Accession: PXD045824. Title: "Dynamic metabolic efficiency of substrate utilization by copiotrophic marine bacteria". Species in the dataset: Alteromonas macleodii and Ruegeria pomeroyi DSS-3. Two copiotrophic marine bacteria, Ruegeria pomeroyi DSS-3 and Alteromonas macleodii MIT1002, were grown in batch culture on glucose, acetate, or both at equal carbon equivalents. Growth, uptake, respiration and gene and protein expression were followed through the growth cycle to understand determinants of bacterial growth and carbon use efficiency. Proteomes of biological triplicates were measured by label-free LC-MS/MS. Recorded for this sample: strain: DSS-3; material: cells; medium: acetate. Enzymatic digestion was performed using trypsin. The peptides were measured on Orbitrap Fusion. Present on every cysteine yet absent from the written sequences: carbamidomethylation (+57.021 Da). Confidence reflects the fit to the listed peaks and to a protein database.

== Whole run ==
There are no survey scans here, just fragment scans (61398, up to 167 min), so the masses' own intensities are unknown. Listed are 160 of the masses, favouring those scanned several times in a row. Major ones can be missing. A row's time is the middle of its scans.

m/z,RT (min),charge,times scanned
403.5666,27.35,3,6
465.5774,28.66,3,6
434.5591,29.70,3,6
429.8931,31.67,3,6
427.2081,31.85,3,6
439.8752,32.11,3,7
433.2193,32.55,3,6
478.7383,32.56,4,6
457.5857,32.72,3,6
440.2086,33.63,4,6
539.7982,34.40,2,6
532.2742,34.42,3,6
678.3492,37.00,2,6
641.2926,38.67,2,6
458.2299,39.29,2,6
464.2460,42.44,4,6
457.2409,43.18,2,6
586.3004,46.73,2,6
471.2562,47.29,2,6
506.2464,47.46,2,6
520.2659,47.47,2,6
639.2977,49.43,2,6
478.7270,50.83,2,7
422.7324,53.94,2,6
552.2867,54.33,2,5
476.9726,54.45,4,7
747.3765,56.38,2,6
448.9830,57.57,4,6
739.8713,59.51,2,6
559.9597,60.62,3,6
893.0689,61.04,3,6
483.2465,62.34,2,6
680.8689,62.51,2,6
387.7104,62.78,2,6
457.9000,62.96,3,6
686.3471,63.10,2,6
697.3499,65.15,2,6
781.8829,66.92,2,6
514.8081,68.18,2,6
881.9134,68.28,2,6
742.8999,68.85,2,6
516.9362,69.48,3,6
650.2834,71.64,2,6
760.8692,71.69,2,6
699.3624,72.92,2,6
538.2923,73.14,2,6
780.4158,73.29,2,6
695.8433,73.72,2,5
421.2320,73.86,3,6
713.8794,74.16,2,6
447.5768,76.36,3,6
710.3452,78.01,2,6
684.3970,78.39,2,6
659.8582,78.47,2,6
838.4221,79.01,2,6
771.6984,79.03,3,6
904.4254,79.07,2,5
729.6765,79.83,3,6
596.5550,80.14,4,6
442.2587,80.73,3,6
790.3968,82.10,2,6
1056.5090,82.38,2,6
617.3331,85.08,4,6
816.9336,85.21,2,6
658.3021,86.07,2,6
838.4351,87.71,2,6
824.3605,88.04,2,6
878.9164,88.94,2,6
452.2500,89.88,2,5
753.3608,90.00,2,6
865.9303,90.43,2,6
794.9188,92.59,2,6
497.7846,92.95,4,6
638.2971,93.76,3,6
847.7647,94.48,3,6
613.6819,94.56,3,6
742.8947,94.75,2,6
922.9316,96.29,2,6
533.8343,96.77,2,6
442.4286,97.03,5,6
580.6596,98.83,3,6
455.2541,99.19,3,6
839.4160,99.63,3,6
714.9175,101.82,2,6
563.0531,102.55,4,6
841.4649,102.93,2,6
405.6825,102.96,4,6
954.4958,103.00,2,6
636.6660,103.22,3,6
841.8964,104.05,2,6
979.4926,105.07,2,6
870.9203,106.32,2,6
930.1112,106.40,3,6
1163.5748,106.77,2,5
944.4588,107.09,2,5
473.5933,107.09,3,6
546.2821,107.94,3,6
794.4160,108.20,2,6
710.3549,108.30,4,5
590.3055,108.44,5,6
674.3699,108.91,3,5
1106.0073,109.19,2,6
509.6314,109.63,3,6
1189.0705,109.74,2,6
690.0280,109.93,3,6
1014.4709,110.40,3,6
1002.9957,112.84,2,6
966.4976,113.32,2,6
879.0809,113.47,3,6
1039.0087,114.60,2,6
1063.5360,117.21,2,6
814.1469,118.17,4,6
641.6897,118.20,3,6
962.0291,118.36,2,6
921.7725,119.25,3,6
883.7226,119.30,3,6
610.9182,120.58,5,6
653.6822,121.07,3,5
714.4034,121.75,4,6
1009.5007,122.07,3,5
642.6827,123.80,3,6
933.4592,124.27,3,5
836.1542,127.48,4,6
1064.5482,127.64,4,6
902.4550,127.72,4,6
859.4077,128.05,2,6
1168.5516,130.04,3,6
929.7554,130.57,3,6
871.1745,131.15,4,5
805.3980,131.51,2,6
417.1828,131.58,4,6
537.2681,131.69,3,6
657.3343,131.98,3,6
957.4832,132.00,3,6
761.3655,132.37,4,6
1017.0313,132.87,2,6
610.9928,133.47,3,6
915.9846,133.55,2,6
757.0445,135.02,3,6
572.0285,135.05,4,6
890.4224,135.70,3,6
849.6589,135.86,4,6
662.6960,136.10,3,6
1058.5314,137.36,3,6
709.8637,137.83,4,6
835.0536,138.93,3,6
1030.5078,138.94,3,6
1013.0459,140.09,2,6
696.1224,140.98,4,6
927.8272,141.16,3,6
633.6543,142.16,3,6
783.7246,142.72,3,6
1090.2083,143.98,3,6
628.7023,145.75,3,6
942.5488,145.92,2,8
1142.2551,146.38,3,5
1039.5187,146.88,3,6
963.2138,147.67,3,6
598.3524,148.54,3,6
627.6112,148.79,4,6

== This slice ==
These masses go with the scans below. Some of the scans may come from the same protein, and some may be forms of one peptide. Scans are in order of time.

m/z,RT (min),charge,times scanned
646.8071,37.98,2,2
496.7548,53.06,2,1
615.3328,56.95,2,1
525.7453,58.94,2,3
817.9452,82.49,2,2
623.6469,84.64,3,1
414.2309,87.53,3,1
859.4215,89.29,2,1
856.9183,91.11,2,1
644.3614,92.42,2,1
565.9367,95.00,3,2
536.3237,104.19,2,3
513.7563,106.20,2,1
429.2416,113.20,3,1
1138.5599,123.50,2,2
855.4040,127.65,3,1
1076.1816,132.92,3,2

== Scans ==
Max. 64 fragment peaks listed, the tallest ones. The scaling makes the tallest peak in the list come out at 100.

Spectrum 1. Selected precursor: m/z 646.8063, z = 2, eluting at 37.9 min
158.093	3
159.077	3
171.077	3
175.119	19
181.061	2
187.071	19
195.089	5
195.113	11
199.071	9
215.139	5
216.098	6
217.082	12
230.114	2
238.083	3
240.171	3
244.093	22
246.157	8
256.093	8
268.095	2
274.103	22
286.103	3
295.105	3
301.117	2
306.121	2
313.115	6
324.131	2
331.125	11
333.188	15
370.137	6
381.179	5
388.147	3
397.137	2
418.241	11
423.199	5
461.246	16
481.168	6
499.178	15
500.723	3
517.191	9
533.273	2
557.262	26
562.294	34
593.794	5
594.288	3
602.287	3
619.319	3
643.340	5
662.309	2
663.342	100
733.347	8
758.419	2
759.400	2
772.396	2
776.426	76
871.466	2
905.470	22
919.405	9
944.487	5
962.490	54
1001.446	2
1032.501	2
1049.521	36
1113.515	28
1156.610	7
Match: GGESGEITTQSAR
Reliability: firm
Protein: Lipoprotein (SPO1331, Q5LTT1)
Fragment assignments:
m/z 663.342: y6
m/z 776.426: y7
m/z 962.490: y9
m/z 1049.521: y10
m/z 562.294: y5
m/z 274.103: internal GES
m/z 905.470: y8
m/z 244.093: b3
m/z 175.119: y1
m/z 187.071: internal GE
m/z 461.246: y4
m/z 333.188: y3
m/z 499.178: b6-H2O
m/z 217.082: internal ES
m/z 331.125: b4
m/z 199.071: internal ES-H2O
m/z 517.191: b6
m/z 246.157: y2
m/z 256.093: internal GES-H2O
m/z 370.137: b5-H2O
m/z 216.098: a3
m/z 313.115: b4-H2O
m/z 944.487: y9-H2O
m/z 215.139: internal IT
m/z 388.147: b5
m/z 159.077: internal SA
m/z 158.093: y1-NH3
m/z 230.114: internal TQ
m/z 1032.501: y10-NH3
m/z 759.400: y7-NH3
m/z 758.419: y7-H2O

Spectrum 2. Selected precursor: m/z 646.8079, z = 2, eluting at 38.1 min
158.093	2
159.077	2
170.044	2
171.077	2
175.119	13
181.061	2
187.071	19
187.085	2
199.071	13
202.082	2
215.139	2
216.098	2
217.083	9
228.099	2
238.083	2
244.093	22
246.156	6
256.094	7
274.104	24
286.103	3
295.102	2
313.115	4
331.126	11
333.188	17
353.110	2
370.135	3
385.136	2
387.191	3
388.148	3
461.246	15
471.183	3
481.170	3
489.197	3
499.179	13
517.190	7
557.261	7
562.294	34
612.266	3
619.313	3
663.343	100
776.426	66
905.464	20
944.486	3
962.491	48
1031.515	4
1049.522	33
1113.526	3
The same precursor as scan 1 and at about the same time. The peaks in common include scan 1's y3, y4, y5, y6, y7, y8, y9 and y10.
Match: GGESGEITTQSAR
Reliability: firm
Protein: Lipoprotein (SPO1331, Q5LTT1)
Fragment assignments:
m/z 663.343: y6
m/z 776.426: y7
m/z 962.491: y9
m/z 562.294: y5
m/z 1049.522: y10
m/z 274.104: internal GES
m/z 244.093: b3
m/z 905.464: y8
m/z 187.071: internal GE
m/z 333.188: y3
m/z 461.246: y4
m/z 499.179: b6-H2O
m/z 175.119: y1
m/z 199.071: internal ES-H2O
m/z 331.126: b4
m/z 217.083: internal ES
m/z 256.094: internal GES-H2O
m/z 517.190: b6
m/z 246.156: y2
m/z 313.115: b4-H2O
m/z 1031.515: y10-H2O
m/z 388.148: b5
m/z 370.135: b5-H2O
m/z 944.486: y9-H2O
m/z 612.266: b7-H2O
m/z 387.191: internal SGEI
m/z 489.197: a6
m/z 215.139: internal IT
m/z 158.093: y1-NH3
m/z 216.098: a3
m/z 159.077: internal SA

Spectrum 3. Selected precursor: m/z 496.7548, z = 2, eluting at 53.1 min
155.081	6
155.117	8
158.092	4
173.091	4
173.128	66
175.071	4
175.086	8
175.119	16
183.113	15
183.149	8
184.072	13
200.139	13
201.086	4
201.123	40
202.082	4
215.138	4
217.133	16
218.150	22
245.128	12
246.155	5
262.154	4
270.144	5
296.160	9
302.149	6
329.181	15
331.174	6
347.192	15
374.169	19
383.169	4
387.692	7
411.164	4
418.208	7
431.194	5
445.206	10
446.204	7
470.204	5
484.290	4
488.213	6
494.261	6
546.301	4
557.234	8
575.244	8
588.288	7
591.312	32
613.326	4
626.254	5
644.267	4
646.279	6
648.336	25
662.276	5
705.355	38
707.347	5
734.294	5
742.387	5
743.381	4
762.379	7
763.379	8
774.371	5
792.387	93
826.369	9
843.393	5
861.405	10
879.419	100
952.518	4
Match: ISSGGPFEAK
Reliability: firm
Protein: Endoribonuclease L-PSP family protein (SPO1005, Q5LUP8)
Fragment assignments:
m/z 879.419: y9
m/z 792.387: y8
m/z 173.128: a2
m/z 201.123: b2
m/z 705.355: y7
m/z 591.312: y5
m/z 648.336: y6
m/z 218.150: y2
m/z 374.169: internal PFE
m/z 217.133: internal PF-CO
m/z 347.192: y3
m/z 183.113: b2-H2O
m/z 329.181: y3-H2O
m/z 200.139: y2-H2O
m/z 184.072: internal SGG-H2O
m/z 245.128: internal PF
m/z 445.206: internal PFEA
m/z 861.405: y9-H2O
m/z 296.160: y5^2
m/z 387.692: y8-H2O^2
m/z 155.081: internal GP
m/z 302.149: internal GPF
m/z 494.261: y4
m/z 431.194: internal GPFE
m/z 270.144: b3-H2O
m/z 774.371: y8-H2O
m/z 202.082: internal SGG
m/z 173.091: internal EA-CO
m/z 175.071: internal SS
m/z 201.086: internal EA

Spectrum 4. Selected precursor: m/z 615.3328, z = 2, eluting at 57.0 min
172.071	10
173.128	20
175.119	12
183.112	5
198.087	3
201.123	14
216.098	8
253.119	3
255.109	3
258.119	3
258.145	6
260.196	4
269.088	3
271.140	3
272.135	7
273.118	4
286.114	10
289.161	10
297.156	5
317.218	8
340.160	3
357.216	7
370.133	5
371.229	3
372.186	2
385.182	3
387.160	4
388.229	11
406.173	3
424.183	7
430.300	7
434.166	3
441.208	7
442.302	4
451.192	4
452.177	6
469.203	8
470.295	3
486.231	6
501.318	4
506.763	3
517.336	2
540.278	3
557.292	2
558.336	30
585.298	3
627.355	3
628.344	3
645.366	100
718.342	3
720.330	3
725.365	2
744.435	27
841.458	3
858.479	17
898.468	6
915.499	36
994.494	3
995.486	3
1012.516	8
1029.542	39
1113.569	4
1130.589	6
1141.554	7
Match: VTNGNVSGLVNR
Reliability: firm
Protein: Transcriptional regulator, MarR family (SPOA0452, Q5LLB8)
Fragment assignments:
m/z 645.366: y6
m/z 1029.542: y10
m/z 915.499: y9
m/z 558.336: y5
m/z 744.435: y7
m/z 173.128: a2
m/z 858.479: y8
m/z 201.123: b2
m/z 175.119: y1
m/z 388.229: y3
m/z 289.161: y2
m/z 286.114: internal NGN
m/z 172.071: internal NG
m/z 469.203: b5-NH3
m/z 216.098: internal TN
m/z 1012.516: y10-NH3
m/z 357.216: internal VSGL
m/z 272.135: y2-NH3
m/z 1130.589: y11
m/z 486.231: b5
m/z 258.145: internal SGL
m/z 898.468: y9-NH3
m/z 183.112: b2-H2O
m/z 297.156: b3-H2O
m/z 273.118: internal TNG
m/z 1113.569: y11-NH3
m/z 501.318: y4
m/z 387.160: internal TNGN
m/z 255.109: internal TNG-H2O
m/z 628.344: y6-NH3
m/z 627.355: y6-H2O
m/z 841.458: y8-NH3
m/z 506.763: y10-NH3^2
m/z 271.140: internal GNV
m/z 585.298: b6
m/z 385.182: internal NGNV
m/z 198.087: internal TN-H2O
m/z 372.186: b4

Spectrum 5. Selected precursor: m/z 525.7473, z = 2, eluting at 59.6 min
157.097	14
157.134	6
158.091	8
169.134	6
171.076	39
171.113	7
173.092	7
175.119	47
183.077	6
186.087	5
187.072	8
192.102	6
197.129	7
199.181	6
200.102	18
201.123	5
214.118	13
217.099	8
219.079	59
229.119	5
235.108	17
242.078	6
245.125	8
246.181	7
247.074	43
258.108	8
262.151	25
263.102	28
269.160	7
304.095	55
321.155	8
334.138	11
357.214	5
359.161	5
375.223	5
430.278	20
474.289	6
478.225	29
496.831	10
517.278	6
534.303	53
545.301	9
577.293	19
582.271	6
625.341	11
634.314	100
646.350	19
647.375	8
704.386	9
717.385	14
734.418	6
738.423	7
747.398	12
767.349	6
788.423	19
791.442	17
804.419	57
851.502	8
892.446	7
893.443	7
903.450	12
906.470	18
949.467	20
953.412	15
Match: DMGLGVSESR
Reliability: firm
Protein: Lipoprotein (SPO1331, Q5LTT1)
Fragment assignments:
m/z 634.314: y6
m/z 219.079: a2
m/z 804.419: y8
m/z 304.095: b3
m/z 175.119: y1
m/z 247.074: b2
m/z 478.225: y4
m/z 262.151: y2
m/z 577.293: y5
m/z 157.097: internal GV
m/z 747.398: y7
m/z 158.091: y1-NH3
m/z 245.125: y2-NH3
m/z 171.113: internal GL
m/z 357.214: internal LGVS
Further peaks fit a co-eluting peptide: AADGSIPVYR [z=2] - b3 258.108, y4 534.303, y6 734.418, y7 791.442, y8 906.470

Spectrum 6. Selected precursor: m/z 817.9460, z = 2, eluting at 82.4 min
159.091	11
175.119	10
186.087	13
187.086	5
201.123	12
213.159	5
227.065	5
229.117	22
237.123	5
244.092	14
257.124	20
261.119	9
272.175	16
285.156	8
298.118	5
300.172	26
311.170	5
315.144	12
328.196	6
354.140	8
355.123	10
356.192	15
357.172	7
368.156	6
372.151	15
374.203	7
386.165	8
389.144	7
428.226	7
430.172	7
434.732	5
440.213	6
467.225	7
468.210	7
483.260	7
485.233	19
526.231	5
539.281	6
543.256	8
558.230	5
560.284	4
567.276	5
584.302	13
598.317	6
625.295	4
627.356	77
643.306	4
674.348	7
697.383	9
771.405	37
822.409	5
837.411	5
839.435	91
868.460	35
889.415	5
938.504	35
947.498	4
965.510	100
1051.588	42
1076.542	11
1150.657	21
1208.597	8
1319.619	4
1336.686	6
Match: VEAGQVIVPDGPGLGAR
Reliability: firm
Protein: Muconate cycloisomerase I (catB, Q5LM96)
Fragment assignments:
m/z 839.435: y9
m/z 627.356: y7
m/z 1051.588: y11
m/z 938.504: y10
m/z 229.117: b2
m/z 1150.657: y12
m/z 257.124: internal AGQ
m/z 485.233: b5
m/z 356.192: internal AGQV
m/z 584.302: b6
m/z 186.087: internal GQ
m/z 201.123: a2
m/z 175.119: y1
m/z 697.383: b7
m/z 285.156: internal GQV
m/z 386.165: internal EAGQ
m/z 468.210: b5-NH3
m/z 467.225: b5-H2O
m/z 357.172: b4
m/z 213.159: internal VI
m/z 822.409: y9-NH3
m/z 567.276: b6-NH3
Further peaks fit a co-eluting peptide: IWQDQPPPPMEAVK [z=2] - b2 300.172, b3 428.226, b4 543.256, y6 674.348, y7 771.405, y8 868.460, y9 965.510, y11 1208.597

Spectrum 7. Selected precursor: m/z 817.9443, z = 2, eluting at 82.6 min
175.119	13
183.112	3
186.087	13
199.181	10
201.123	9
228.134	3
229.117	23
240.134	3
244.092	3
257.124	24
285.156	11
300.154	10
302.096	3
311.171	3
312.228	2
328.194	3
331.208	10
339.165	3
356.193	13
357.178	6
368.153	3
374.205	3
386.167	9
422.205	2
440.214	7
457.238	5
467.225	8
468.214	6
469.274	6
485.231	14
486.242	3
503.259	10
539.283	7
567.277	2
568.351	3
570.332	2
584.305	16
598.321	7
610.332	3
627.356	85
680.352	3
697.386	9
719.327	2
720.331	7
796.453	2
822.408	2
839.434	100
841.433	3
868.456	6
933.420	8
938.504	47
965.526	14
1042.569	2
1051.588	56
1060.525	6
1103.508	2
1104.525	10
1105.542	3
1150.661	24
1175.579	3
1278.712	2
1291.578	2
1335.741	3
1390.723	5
Same precursor as scan 6 and at about the same time. Shared peaks include scan 6's b6, b7, y1, y7, y9, y10, y11 and y12.
Match: VEAGQVIVPDGPGLGAR
Reliability: firm
Protein: Muconate cycloisomerase I (catB, Q5LM96)
Fragment assignments:
m/z 839.434: y9
m/z 627.356: y7
m/z 1051.588: y11
m/z 938.504: y10
m/z 257.124: internal AGQ
m/z 1150.661: y12
m/z 229.117: b2
m/z 584.305: b6
m/z 485.231: b5
m/z 356.193: internal AGQV
m/z 175.119: y1
m/z 186.087: internal GQ
m/z 285.156: internal GQV
m/z 300.154: b3
m/z 697.386: b7
m/z 386.167: internal EAGQ
m/z 201.123: a2
m/z 467.225: b5-H2O
m/z 357.178: b4
m/z 468.214: b5-NH3
m/z 457.238: a5
m/z 680.352: b7-NH3
m/z 610.332: y7-NH3
m/z 1335.741: y14
m/z 339.165: b4-H2O
m/z 228.134: internal QV
m/z 1278.712: y13
m/z 796.453: b8
m/z 822.408: y9-NH3
m/z 567.277: b6-NH3
m/z 570.332: y6
m/z 312.228: internal VIV

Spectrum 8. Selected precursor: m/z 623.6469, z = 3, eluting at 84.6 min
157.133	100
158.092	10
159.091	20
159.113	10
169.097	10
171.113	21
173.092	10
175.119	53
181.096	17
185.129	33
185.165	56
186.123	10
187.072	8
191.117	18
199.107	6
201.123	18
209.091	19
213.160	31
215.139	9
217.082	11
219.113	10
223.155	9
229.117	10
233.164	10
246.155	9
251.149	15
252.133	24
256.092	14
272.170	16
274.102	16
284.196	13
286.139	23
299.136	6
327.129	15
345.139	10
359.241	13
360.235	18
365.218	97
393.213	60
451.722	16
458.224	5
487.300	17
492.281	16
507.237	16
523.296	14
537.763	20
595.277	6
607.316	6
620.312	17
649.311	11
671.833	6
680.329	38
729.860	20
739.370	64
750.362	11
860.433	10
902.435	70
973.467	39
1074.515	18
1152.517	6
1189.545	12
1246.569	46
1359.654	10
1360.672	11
Match: EPAIVLGDTAYDTYGKR
Reliability: firm
Protein: Lipoprotein (SPO1331, Q5LTT1)
Fragment assignments:
m/z 157.133: internal AI-CO
m/z 902.435: y7
m/z 739.370: y6
m/z 393.213: b4-H2O
m/z 185.165: internal IV-CO
m/z 175.119: y1
m/z 1246.569: y11
m/z 973.467: y8
m/z 680.329: y12^2
m/z 185.129: internal AI
m/z 213.160: internal IV
m/z 286.139: internal LGD
m/z 171.113: internal LG
m/z 729.860: y13^2
m/z 537.763: y9^2
m/z 209.091: b2-H2O
m/z 360.235: y3
m/z 1074.515: y9
m/z 492.281: b5-H2O
m/z 451.722: y7^2
m/z 274.102: internal GDT
m/z 256.092: internal GDT-H2O
m/z 523.296: y4
m/z 284.196: internal AIV
m/z 1189.545: y10
m/z 217.082: internal DT
m/z 186.123: internal GK
m/z 345.139: internal GDTA
m/z 1359.654: y12
m/z 169.097: internal PA
m/z 158.092: y1-NH3
m/z 173.092: internal TA
m/z 595.277: y10^2
m/z 607.316: y5-NH3
m/z 199.107: a2

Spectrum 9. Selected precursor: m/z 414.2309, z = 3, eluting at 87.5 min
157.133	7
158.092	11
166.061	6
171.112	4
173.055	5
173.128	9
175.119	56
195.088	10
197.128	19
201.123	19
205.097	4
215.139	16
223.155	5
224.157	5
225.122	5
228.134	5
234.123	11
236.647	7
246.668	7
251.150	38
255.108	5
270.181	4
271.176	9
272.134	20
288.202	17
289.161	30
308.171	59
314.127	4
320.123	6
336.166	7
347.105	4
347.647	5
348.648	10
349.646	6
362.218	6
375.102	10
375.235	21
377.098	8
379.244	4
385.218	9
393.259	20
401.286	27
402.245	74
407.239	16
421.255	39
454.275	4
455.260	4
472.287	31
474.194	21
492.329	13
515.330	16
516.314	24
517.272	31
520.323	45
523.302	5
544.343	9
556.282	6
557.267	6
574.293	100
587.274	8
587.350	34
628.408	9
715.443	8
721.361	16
Match: LHGLVFGDLNR
Reliability: firm
Protein: Transcriptional regulator, MarR family (SPOA0452, Q5LLB8)
Fragment assignments:
m/z 574.293: y5
m/z 402.245: y3
m/z 308.171: b3
m/z 175.119: y1
m/z 520.323: b5
m/z 421.255: b4
m/z 251.150: b2
m/z 517.272: y4
m/z 289.161: y2
m/z 393.259: a4
m/z 272.134: y2-NH3
m/z 721.361: y6
m/z 407.239: internal HGLV
m/z 492.329: a5
m/z 158.092: y1-NH3
m/z 195.088: internal HG
m/z 385.218: y3-NH3
m/z 557.267: y5-NH3
m/z 320.123: internal FGD
m/z 556.282: y5-H2O
m/z 228.134: internal LN
m/z 223.155: a2
m/z 173.055: internal GD
m/z 205.097: internal FG
m/z 171.112: internal GL
m/z 270.181: internal GLV

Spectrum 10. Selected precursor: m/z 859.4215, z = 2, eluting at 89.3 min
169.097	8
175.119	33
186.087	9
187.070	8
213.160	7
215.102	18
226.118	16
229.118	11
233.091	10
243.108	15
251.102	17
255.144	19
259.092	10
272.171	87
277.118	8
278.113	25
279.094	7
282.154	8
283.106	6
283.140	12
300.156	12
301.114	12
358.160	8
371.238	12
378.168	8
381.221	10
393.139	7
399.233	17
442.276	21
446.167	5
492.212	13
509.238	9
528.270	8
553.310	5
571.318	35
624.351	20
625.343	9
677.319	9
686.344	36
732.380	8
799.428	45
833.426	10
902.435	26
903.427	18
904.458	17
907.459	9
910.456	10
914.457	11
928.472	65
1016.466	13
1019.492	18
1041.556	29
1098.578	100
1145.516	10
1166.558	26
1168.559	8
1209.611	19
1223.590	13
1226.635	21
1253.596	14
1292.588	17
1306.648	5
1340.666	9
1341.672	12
Match: VDYNQGLEIDEAVPR
Reliability: firm
Protein: Muconate cycloisomerase I (catB, Q5LM96)
Fragment assignments:
m/z 1098.578: y10
m/z 272.171: y2
m/z 928.472: y8
m/z 799.428: y7
m/z 686.344: y6
m/z 571.318: y5
m/z 175.119: y1
m/z 1041.556: y9
m/z 278.113: internal YN
m/z 442.276: y4
m/z 1226.635: y11
m/z 255.144: y2-NH3
m/z 1209.611: y11-NH3
m/z 215.102: b2
m/z 251.102: internal DY-CO
m/z 243.108: internal NQ
m/z 492.212: b4
m/z 371.238: y3
m/z 300.156: internal GLE
m/z 229.118: internal ID
m/z 910.456: y8-H2O
m/z 186.087: internal QG
m/z 378.168: b3
m/z 358.160: internal EID
m/z 393.139: internal DYN
m/z 279.094: internal DY
m/z 553.310: y5-H2O
Further peaks fit a co-eluting peptide: GNKVEEGTVEEIFENPQHEYTK [z=3] - b4 399.233, y7 902.435, b9 914.457, y9 1145.516, y10 1292.588

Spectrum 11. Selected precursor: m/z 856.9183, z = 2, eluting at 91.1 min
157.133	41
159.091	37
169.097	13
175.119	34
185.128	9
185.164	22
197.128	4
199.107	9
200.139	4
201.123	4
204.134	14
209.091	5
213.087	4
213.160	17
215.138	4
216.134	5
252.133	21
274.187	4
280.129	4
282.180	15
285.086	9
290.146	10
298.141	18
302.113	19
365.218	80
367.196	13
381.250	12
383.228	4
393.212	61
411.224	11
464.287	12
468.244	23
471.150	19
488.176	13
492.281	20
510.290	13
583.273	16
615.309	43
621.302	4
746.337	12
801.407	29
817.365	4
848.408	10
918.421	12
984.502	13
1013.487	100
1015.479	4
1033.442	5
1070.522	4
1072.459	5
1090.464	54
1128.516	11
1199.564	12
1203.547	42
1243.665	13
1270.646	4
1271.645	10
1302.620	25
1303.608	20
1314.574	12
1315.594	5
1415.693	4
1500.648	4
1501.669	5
Against scan 8, the neutral mass is about 156.10 Da lighter. Shifted by that mass: scan 8's y3 to 204.134 (y2 here), y4 to 367.196 (y3 here), y6 to 583.273 (y5 here), y7 to 746.337 (y6 here), y8 to 817.365 (y7 here).
Match: EPAIVLGDTAYDTYGK
Reliability: firm
Protein: Lipoprotein (SPO1331, Q5LTT1)
Fragment assignments:
m/z 393.212: b4-H2O
m/z 1090.464: y10
m/z 1203.547: y11
m/z 1302.620: y12
m/z 468.244: y4
m/z 492.281: b5-H2O
m/z 298.141: b3
m/z 583.273: y5
m/z 282.180: internal PAI
m/z 204.134: y2
m/z 510.290: b5
m/z 367.196: y3
m/z 746.337: y6
m/z 918.421: y8
m/z 381.250: internal PAIV
m/z 411.224: b4
m/z 848.408: parent-NH3^2
m/z 199.107: a2
m/z 209.091: b2-H2O
m/z 1033.442: y9
m/z 1072.459: y10-H2O
m/z 383.228: a4
m/z 280.129: b3-H2O
m/z 1415.693: y13
m/z 817.365: y7

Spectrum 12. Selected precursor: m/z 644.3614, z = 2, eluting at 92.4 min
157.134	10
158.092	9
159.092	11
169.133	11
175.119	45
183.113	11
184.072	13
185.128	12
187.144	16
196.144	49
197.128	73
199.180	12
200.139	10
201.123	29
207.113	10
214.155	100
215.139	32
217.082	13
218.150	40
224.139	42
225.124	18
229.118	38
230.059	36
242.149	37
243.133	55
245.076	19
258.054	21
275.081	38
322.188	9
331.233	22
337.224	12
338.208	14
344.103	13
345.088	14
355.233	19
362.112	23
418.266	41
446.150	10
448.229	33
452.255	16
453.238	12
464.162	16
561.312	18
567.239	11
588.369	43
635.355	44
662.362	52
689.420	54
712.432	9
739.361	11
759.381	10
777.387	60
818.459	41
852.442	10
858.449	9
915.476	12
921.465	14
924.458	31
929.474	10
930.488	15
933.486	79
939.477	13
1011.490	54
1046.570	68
Match: QLLDETGLSLAK
Reliability: firm
Protein: Transcriptional regulator, MarR family (SPOA0452, Q5LLB8)
Fragment assignments:
m/z 214.155: a2
m/z 933.486: y9
m/z 1046.570: y10
m/z 689.420: y7
m/z 635.355: parent-H2O^2
m/z 588.369: y6
m/z 224.139: b2-H2O
m/z 818.459: y8
m/z 418.266: y4
m/z 218.150: y2
m/z 229.118: internal LD
m/z 242.149: b2
m/z 201.123: y2-NH3
m/z 331.233: y3
m/z 355.233: b3
m/z 245.076: internal DE
m/z 225.124: b2-NH3
m/z 338.208: b3-NH3
m/z 939.477: b9-H2O
m/z 217.082: internal DE-CO
m/z 185.128: internal LA
m/z 915.476: y9-H2O
m/z 337.224: b3-H2O
m/z 453.238: b4-NH3
m/z 739.361: b7-H2O
m/z 200.139: y2-H2O
m/z 852.442: b8-H2O
m/z 157.134: internal LA-CO

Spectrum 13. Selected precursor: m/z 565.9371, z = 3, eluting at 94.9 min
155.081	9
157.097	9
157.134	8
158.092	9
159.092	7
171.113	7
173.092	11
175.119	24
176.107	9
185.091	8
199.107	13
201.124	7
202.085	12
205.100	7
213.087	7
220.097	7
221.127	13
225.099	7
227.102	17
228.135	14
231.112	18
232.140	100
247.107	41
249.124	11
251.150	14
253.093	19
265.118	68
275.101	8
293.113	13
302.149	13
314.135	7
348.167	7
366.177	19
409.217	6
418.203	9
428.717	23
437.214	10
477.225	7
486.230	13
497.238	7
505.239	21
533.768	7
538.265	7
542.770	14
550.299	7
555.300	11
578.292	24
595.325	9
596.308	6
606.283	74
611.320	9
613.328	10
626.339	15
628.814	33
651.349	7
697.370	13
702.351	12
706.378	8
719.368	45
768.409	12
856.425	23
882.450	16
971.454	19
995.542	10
Match: EYFTALDHLTSADGR
Reliability: firm
Protein: Lipoprotein (SPO1331, Q5LTT1)
Fragment assignments:
m/z 232.140: y2
m/z 606.283: y6
m/z 265.118: a2
m/z 719.368: y7
m/z 628.814: y12^2
m/z 578.292: y11^2
m/z 175.119: y1
m/z 856.425: y8
m/z 428.717: y8^2
m/z 505.239: y5
m/z 366.177: internal LDH
m/z 971.454: y9
m/z 253.093: internal DH
m/z 231.112: internal FT-H2O
m/z 251.150: internal HL
m/z 542.770: y10^2
m/z 293.113: b2
m/z 221.127: internal FT-CO
m/z 486.230: y9^2
m/z 702.351: y13^2
m/z 173.092: internal TA
m/z 249.124: internal FT
m/z 437.214: internal ALDH
m/z 155.081: internal TA-H2O
m/z 418.203: y4
m/z 158.092: y1-NH3
m/z 275.101: b2-H2O
m/z 225.099: internal DH-CO
m/z 477.225: y9-H2O^2
m/z 533.768: y10-H2O^2

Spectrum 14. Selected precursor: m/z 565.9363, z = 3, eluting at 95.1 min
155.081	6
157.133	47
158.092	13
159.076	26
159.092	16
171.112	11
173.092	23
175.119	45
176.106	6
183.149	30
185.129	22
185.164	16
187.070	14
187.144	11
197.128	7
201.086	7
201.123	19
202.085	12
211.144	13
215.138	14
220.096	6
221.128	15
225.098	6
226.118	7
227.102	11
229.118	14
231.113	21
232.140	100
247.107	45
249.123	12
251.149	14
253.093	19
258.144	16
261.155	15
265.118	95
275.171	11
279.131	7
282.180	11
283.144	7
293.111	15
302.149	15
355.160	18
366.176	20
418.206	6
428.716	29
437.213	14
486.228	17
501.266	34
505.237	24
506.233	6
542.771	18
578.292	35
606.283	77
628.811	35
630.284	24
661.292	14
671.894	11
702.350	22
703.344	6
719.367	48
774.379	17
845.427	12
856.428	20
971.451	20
The same precursor as scan 13 and at about the same time. Recurring here: that scan's y8, y8^2, y9, y9^2, y10^2, y11^2, y12^2 and y13^2.
Match: EYFTALDHLTSADGR
Reliability: firm
Protein: Lipoprotein (SPO1331, Q5LTT1)
Fragment assignments:
m/z 232.140: y2
m/z 265.118: a2
m/z 606.283: y6
m/z 719.367: y7
m/z 157.133: internal AL-CO
m/z 175.119: y1
m/z 578.292: y11^2
m/z 628.811: y12^2
m/z 428.716: y8^2
m/z 159.076: internal SA
m/z 505.237: y5
m/z 173.092: internal TA
m/z 185.129: internal AL
m/z 702.350: y13^2
m/z 231.113: internal FT-H2O
m/z 971.451: y9
m/z 856.428: y8
m/z 366.176: internal LDH
m/z 201.123: internal LD-CO
m/z 253.093: internal DH
m/z 542.771: y10^2
m/z 486.228: y9^2
m/z 293.111: b2
m/z 221.128: internal FT-CO
m/z 437.213: internal ALDH
m/z 251.149: internal HL
m/z 215.138: internal LT
m/z 229.118: internal LD
m/z 187.070: internal AD
m/z 158.092: y1-NH3
m/z 249.123: internal FT
m/z 187.144: internal LT-CO
m/z 197.128: internal LT-H2O
m/z 418.206: y4
m/z 225.098: internal DH-CO
m/z 155.081: internal TA-H2O

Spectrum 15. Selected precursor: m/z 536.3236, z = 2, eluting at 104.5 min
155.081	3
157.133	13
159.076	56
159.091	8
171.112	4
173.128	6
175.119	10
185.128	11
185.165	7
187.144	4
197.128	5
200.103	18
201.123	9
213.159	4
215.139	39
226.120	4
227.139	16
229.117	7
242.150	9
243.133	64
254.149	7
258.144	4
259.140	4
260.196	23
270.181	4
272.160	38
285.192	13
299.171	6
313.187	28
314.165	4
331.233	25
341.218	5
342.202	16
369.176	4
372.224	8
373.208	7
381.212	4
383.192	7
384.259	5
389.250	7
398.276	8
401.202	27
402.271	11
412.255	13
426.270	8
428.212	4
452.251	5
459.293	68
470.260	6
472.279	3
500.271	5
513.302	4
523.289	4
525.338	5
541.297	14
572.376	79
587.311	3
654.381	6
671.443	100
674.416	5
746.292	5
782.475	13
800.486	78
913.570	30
Match: SALEVIGAALK
Reliability: firm
Protein: Endoribonuclease L-PSP family protein (SPO1005, Q5LUP8)
Fragment assignments:
m/z 671.443: y7
m/z 572.376: y6
m/z 800.486: y8
m/z 459.293: y5
m/z 243.133: internal LE
m/z 159.076: b2
m/z 215.139: internal LE-CO
m/z 272.160: b3
m/z 913.570: y9
m/z 313.187: internal IGAA
m/z 401.202: b4
m/z 331.233: y3
m/z 260.196: y2
m/z 200.103: internal GAA
m/z 342.202: internal LEV
m/z 157.133: internal AL-CO
m/z 782.475: y8-H2O
m/z 402.271: y4
m/z 185.128: internal AL
m/z 201.123: internal EV-CO
m/z 242.150: internal IGA
m/z 383.192: b4-H2O
m/z 373.208: a4
m/z 254.149: b3-H2O
m/z 185.165: internal VI-CO
m/z 229.117: internal EV
m/z 500.271: b5
m/z 341.218: internal VIGA
m/z 384.259: y4-H2O
m/z 213.159: internal VI
m/z 171.112: internal IG
m/z 270.181: internal VIG
m/z 472.279: a5

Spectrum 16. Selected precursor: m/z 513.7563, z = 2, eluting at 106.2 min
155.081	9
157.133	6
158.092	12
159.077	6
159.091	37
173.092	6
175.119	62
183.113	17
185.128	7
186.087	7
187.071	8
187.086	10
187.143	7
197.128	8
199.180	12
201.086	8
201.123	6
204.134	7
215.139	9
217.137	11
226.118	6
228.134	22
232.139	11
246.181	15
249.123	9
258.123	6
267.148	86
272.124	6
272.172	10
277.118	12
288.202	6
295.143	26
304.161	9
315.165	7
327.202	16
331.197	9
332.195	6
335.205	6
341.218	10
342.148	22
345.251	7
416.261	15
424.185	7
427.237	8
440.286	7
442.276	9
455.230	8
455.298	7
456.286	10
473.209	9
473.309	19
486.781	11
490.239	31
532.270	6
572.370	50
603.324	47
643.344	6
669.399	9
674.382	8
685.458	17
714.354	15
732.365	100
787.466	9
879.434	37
Match: FFEIWER
Reliability: firm
Protein: Lipoprotein (SPO1331, Q5LTT1)
Fragment assignments:
m/z 732.365: y5
m/z 267.148: a2
m/z 175.119: y1
m/z 603.324: y4
m/z 159.091: imm W
m/z 879.434: y6
m/z 490.239: y3
m/z 295.143: b2
m/z 714.354: y5-H2O
m/z 158.092: y1-NH3
m/z 277.118: internal FE
m/z 249.123: internal FE-CO
m/z 473.209: y3-NH3
m/z 304.161: y2
m/z 424.185: b3

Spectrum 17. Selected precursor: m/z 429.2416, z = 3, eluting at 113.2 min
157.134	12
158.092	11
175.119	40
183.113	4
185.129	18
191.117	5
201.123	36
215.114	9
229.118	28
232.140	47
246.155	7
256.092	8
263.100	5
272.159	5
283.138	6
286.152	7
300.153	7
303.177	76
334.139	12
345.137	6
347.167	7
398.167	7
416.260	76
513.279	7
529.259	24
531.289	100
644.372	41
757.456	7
Match: AALDSALLDLAGR
Reliability: firm
Protein: Muconate cycloisomerase I (catB, Q5LM96)
Fragment assignments:
m/z 531.289: y5
m/z 303.177: y3
m/z 416.260: y4
m/z 232.140: y2
m/z 644.372: y6
m/z 175.119: y1
m/z 201.123: internal LD-CO
m/z 229.118: internal LD
m/z 529.259: b6
m/z 185.129: internal AL
m/z 157.134: internal AL-CO
m/z 158.092: y1-NH3
m/z 215.114: y2-NH3
m/z 757.456: y7
m/z 513.279: y5-H2O
m/z 300.153: internal ALD
m/z 286.152: y3-NH3
m/z 272.159: internal SAL

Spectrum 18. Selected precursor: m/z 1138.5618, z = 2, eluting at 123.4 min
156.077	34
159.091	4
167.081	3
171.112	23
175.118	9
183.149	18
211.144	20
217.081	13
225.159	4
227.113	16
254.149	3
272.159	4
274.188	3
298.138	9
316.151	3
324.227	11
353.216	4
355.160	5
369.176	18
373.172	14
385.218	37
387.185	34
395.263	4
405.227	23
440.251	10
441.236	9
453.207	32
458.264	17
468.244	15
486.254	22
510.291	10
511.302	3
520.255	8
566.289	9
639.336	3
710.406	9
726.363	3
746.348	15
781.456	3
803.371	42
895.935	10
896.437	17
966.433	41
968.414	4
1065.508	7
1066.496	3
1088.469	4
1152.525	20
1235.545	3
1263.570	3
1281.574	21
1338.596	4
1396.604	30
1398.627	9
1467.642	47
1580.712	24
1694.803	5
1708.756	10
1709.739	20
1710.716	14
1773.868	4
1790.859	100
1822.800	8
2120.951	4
Match: GLTDVPLLADESVYGPEDMVR
Reliability: firm
Protein: Muconate cycloisomerase I (catB, Q5LM96)
Fragment assignments:
m/z 1790.859: y16
m/z 1467.642: y13
m/z 803.371: y7
m/z 966.433: y8
m/z 387.185: b4
m/z 1396.604: y12
m/z 1580.712: y14
m/z 405.227: y3
m/z 171.112: b2
m/z 486.254: b5
m/z 1281.574: y11
m/z 1152.525: y10
m/z 211.144: internal PL
m/z 183.149: internal PL-CO
m/z 369.176: b4-H2O
m/z 896.437: y16^2 isotope
m/z 468.244: b5-H2O
m/z 746.348: y6
m/z 217.081: internal TD
m/z 324.227: internal PLL
m/z 510.291: internal PLLAD
m/z 895.935: y16^2
m/z 175.118: y1
m/z 298.138: internal TDV-H2O
m/z 520.255: y4
m/z 1065.508: y9
m/z 272.159: b3
m/z 395.263: internal PLLA
m/z 254.149: b3-H2O
m/z 1263.570: y11-H2O
m/z 639.336: internal PLLADE
m/z 316.151: internal TDV
m/z 274.188: y2

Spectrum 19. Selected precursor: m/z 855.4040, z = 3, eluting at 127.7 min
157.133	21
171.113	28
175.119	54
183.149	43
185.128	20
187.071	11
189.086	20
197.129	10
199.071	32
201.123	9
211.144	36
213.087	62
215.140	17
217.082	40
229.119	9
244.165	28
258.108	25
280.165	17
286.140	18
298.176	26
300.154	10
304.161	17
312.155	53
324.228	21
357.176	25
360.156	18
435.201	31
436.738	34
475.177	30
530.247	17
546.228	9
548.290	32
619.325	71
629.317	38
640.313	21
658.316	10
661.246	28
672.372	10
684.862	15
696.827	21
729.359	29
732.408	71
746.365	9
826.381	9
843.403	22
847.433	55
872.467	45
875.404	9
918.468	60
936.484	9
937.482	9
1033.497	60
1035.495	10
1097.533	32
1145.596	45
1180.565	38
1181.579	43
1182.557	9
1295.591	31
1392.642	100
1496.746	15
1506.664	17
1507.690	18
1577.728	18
Match: DTIPLSCSIANPDFDADIALMER
Reliability: firm
Protein: Muconate cycloisomerase I (catB, Q5LM96)
Fragment assignments:
m/z 1392.642: y12
m/z 619.325: y5
m/z 732.408: y6
m/z 213.087: internal PD
m/z 918.468: y8
m/z 1033.497: y9
m/z 847.433: y7
m/z 175.119: y1
m/z 312.155: b3-H2O
m/z 183.149: internal IP-CO
m/z 1181.579: y10 isotope
m/z 217.082: b2
m/z 1180.565: y10
m/z 211.144: internal IP
m/z 548.290: y4
m/z 199.071: b2-H2O
m/z 435.201: y3
m/z 1295.591: y11
m/z 661.246: internal PDFDAD
m/z 298.176: internal PLS
m/z 157.133: internal IA-CO
m/z 324.228: internal IPL
m/z 696.827: y12^2
m/z 185.128: internal IA
m/z 189.086: a2
m/z 360.156: internal PDF
m/z 1577.728: y14
m/z 304.161: y2
m/z 215.140: internal TI
m/z 280.165: internal PLS-H2O
m/z 187.071: internal DA
m/z 197.129: internal TI-H2O
m/z 300.154: internal ADI
m/z 229.119: internal DI
m/z 201.123: internal LS

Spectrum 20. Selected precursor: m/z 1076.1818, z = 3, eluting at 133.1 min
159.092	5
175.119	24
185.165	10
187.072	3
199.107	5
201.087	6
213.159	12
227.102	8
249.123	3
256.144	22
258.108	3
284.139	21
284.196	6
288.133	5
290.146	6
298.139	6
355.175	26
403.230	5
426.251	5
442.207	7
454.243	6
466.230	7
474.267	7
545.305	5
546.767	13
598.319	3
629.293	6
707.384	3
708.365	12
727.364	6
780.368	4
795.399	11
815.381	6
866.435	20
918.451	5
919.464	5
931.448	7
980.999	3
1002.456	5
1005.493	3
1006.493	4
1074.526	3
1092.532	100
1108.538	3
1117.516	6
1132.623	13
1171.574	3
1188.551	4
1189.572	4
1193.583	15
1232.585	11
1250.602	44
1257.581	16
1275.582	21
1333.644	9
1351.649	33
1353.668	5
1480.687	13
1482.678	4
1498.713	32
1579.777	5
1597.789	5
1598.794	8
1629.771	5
Match: LVAEGGAEGFGEASPWAVFTGTPEASYAALDR
Reliability: firm
Protein: Muconate cycloisomerase I (catB, Q5LM96)
Fragment assignments:
m/z 1092.532: y10
m/z 1250.602: y12
m/z 1351.649: y13
m/z 1498.713: y14
m/z 355.175: internal PWA
m/z 175.119: y1
m/z 256.144: internal PW-CO
m/z 284.139: internal PW
m/z 1275.582: b14
m/z 866.435: y8
m/z 1257.581: b14-H2O
m/z 1193.583: y11
m/z 546.767: y10^2
m/z 213.159: b2
m/z 708.365: y6
m/z 795.399: y7
m/z 1232.585: y12-H2O
m/z 185.165: a2
m/z 1333.644: y13-H2O
m/z 227.102: internal PE
m/z 1598.794: y15 isotope
m/z 474.267: y4
m/z 442.207: internal ASPW
m/z 931.448: b10
m/z 727.364: b8
m/z 1117.516: b12
m/z 298.139: internal PEA
m/z 454.243: internal PWAV
m/z 290.146: y2
m/z 201.087: internal AE
m/z 284.196: b3
m/z 1597.789: y15
m/z 403.230: y3
m/z 159.092: imm W
m/z 545.305: y5
m/z 199.107: internal TP
m/z 1579.777: y15-H2O
m/z 1188.551: b13
m/z 598.319: b7
m/z 187.072: internal EG
m/z 249.123: internal FT
m/z 258.108: internal AEG
m/z 1074.526: y10-H2O

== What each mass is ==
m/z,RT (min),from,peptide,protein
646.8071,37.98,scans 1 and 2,GGESGEITTQSAR,Lipoprotein (Q5LTT1)
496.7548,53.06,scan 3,ISSGGPFEAK,Endoribonuclease L-PSP family protein (Q5LUP8)
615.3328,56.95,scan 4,VTNGNVSGLVNR,"Transcriptional regulator, MarR family (Q5LLB8)"
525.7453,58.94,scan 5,DMGLGVSESR,Lipoprotein (Q5LTT1)
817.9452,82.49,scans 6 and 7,VEAGQVIVPDGPGLGAR,catB
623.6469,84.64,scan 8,EPAIVLGDTAYDTYGKR,Lipoprotein (Q5LTT1)
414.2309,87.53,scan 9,LHGLVFGDLNR,"Transcriptional regulator, MarR family (Q5LLB8)"
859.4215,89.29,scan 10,VDYNQGLEIDEAVPR,catB
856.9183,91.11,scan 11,EPAIVLGDTAYDTYGK,Lipoprotein (Q5LTT1)
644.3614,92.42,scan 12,QLLDETGLSLAK,"Transcriptional regulator, MarR family (Q5LLB8)"
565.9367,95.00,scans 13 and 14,EYFTALDHLTSADGR,Lipoprotein (Q5LTT1)
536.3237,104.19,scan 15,SALEVIGAALK,Endoribonuclease L-PSP family protein (Q5LUP8)
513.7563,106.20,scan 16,FFEIWER,Lipoprotein (Q5LTT1)
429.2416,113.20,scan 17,AALDSALLDLAGR,catB
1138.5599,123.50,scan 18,GLTDVPLLADESVYGPEDMVR,catB
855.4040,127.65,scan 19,DTIPLSCSIANPDFDADIALMER,catB
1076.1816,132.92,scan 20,LVAEGGAEGFGEASPWAVFTGTPEASYAALDR,catB

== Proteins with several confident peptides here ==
- Scans 1, 2, 5, 8, 11, 13, 14 and 16: 6 peptides of Lipoprotein (SPO1331, Q5LTT1). These scans cover residues 39-55, 319-325, 350-372 and 382-396 of its 428 residues.
- Scans 3 and 15: 2 peptides of Endoribonuclease L-PSP family protein (SPO1005, Q5LUP8). These scans cover residues 57-66 and 97-107 of its 171 residues.
- Scans 4, 9 and 12: 3 peptides of Transcriptional regulator, MarR family (SPOA0452, Q5LLB8). These scans cover residues 24-46 and 71-82 of its 157 residues.
- Scans 6, 7, 10, 17, 18, 19 and 20: 6 peptides of Muconate cycloisomerase I (catB, Q5LM96). These scans cover residues 43-74, 107-119, 135-157, 196-210, 239-259 and 345-361 of its 376 residues.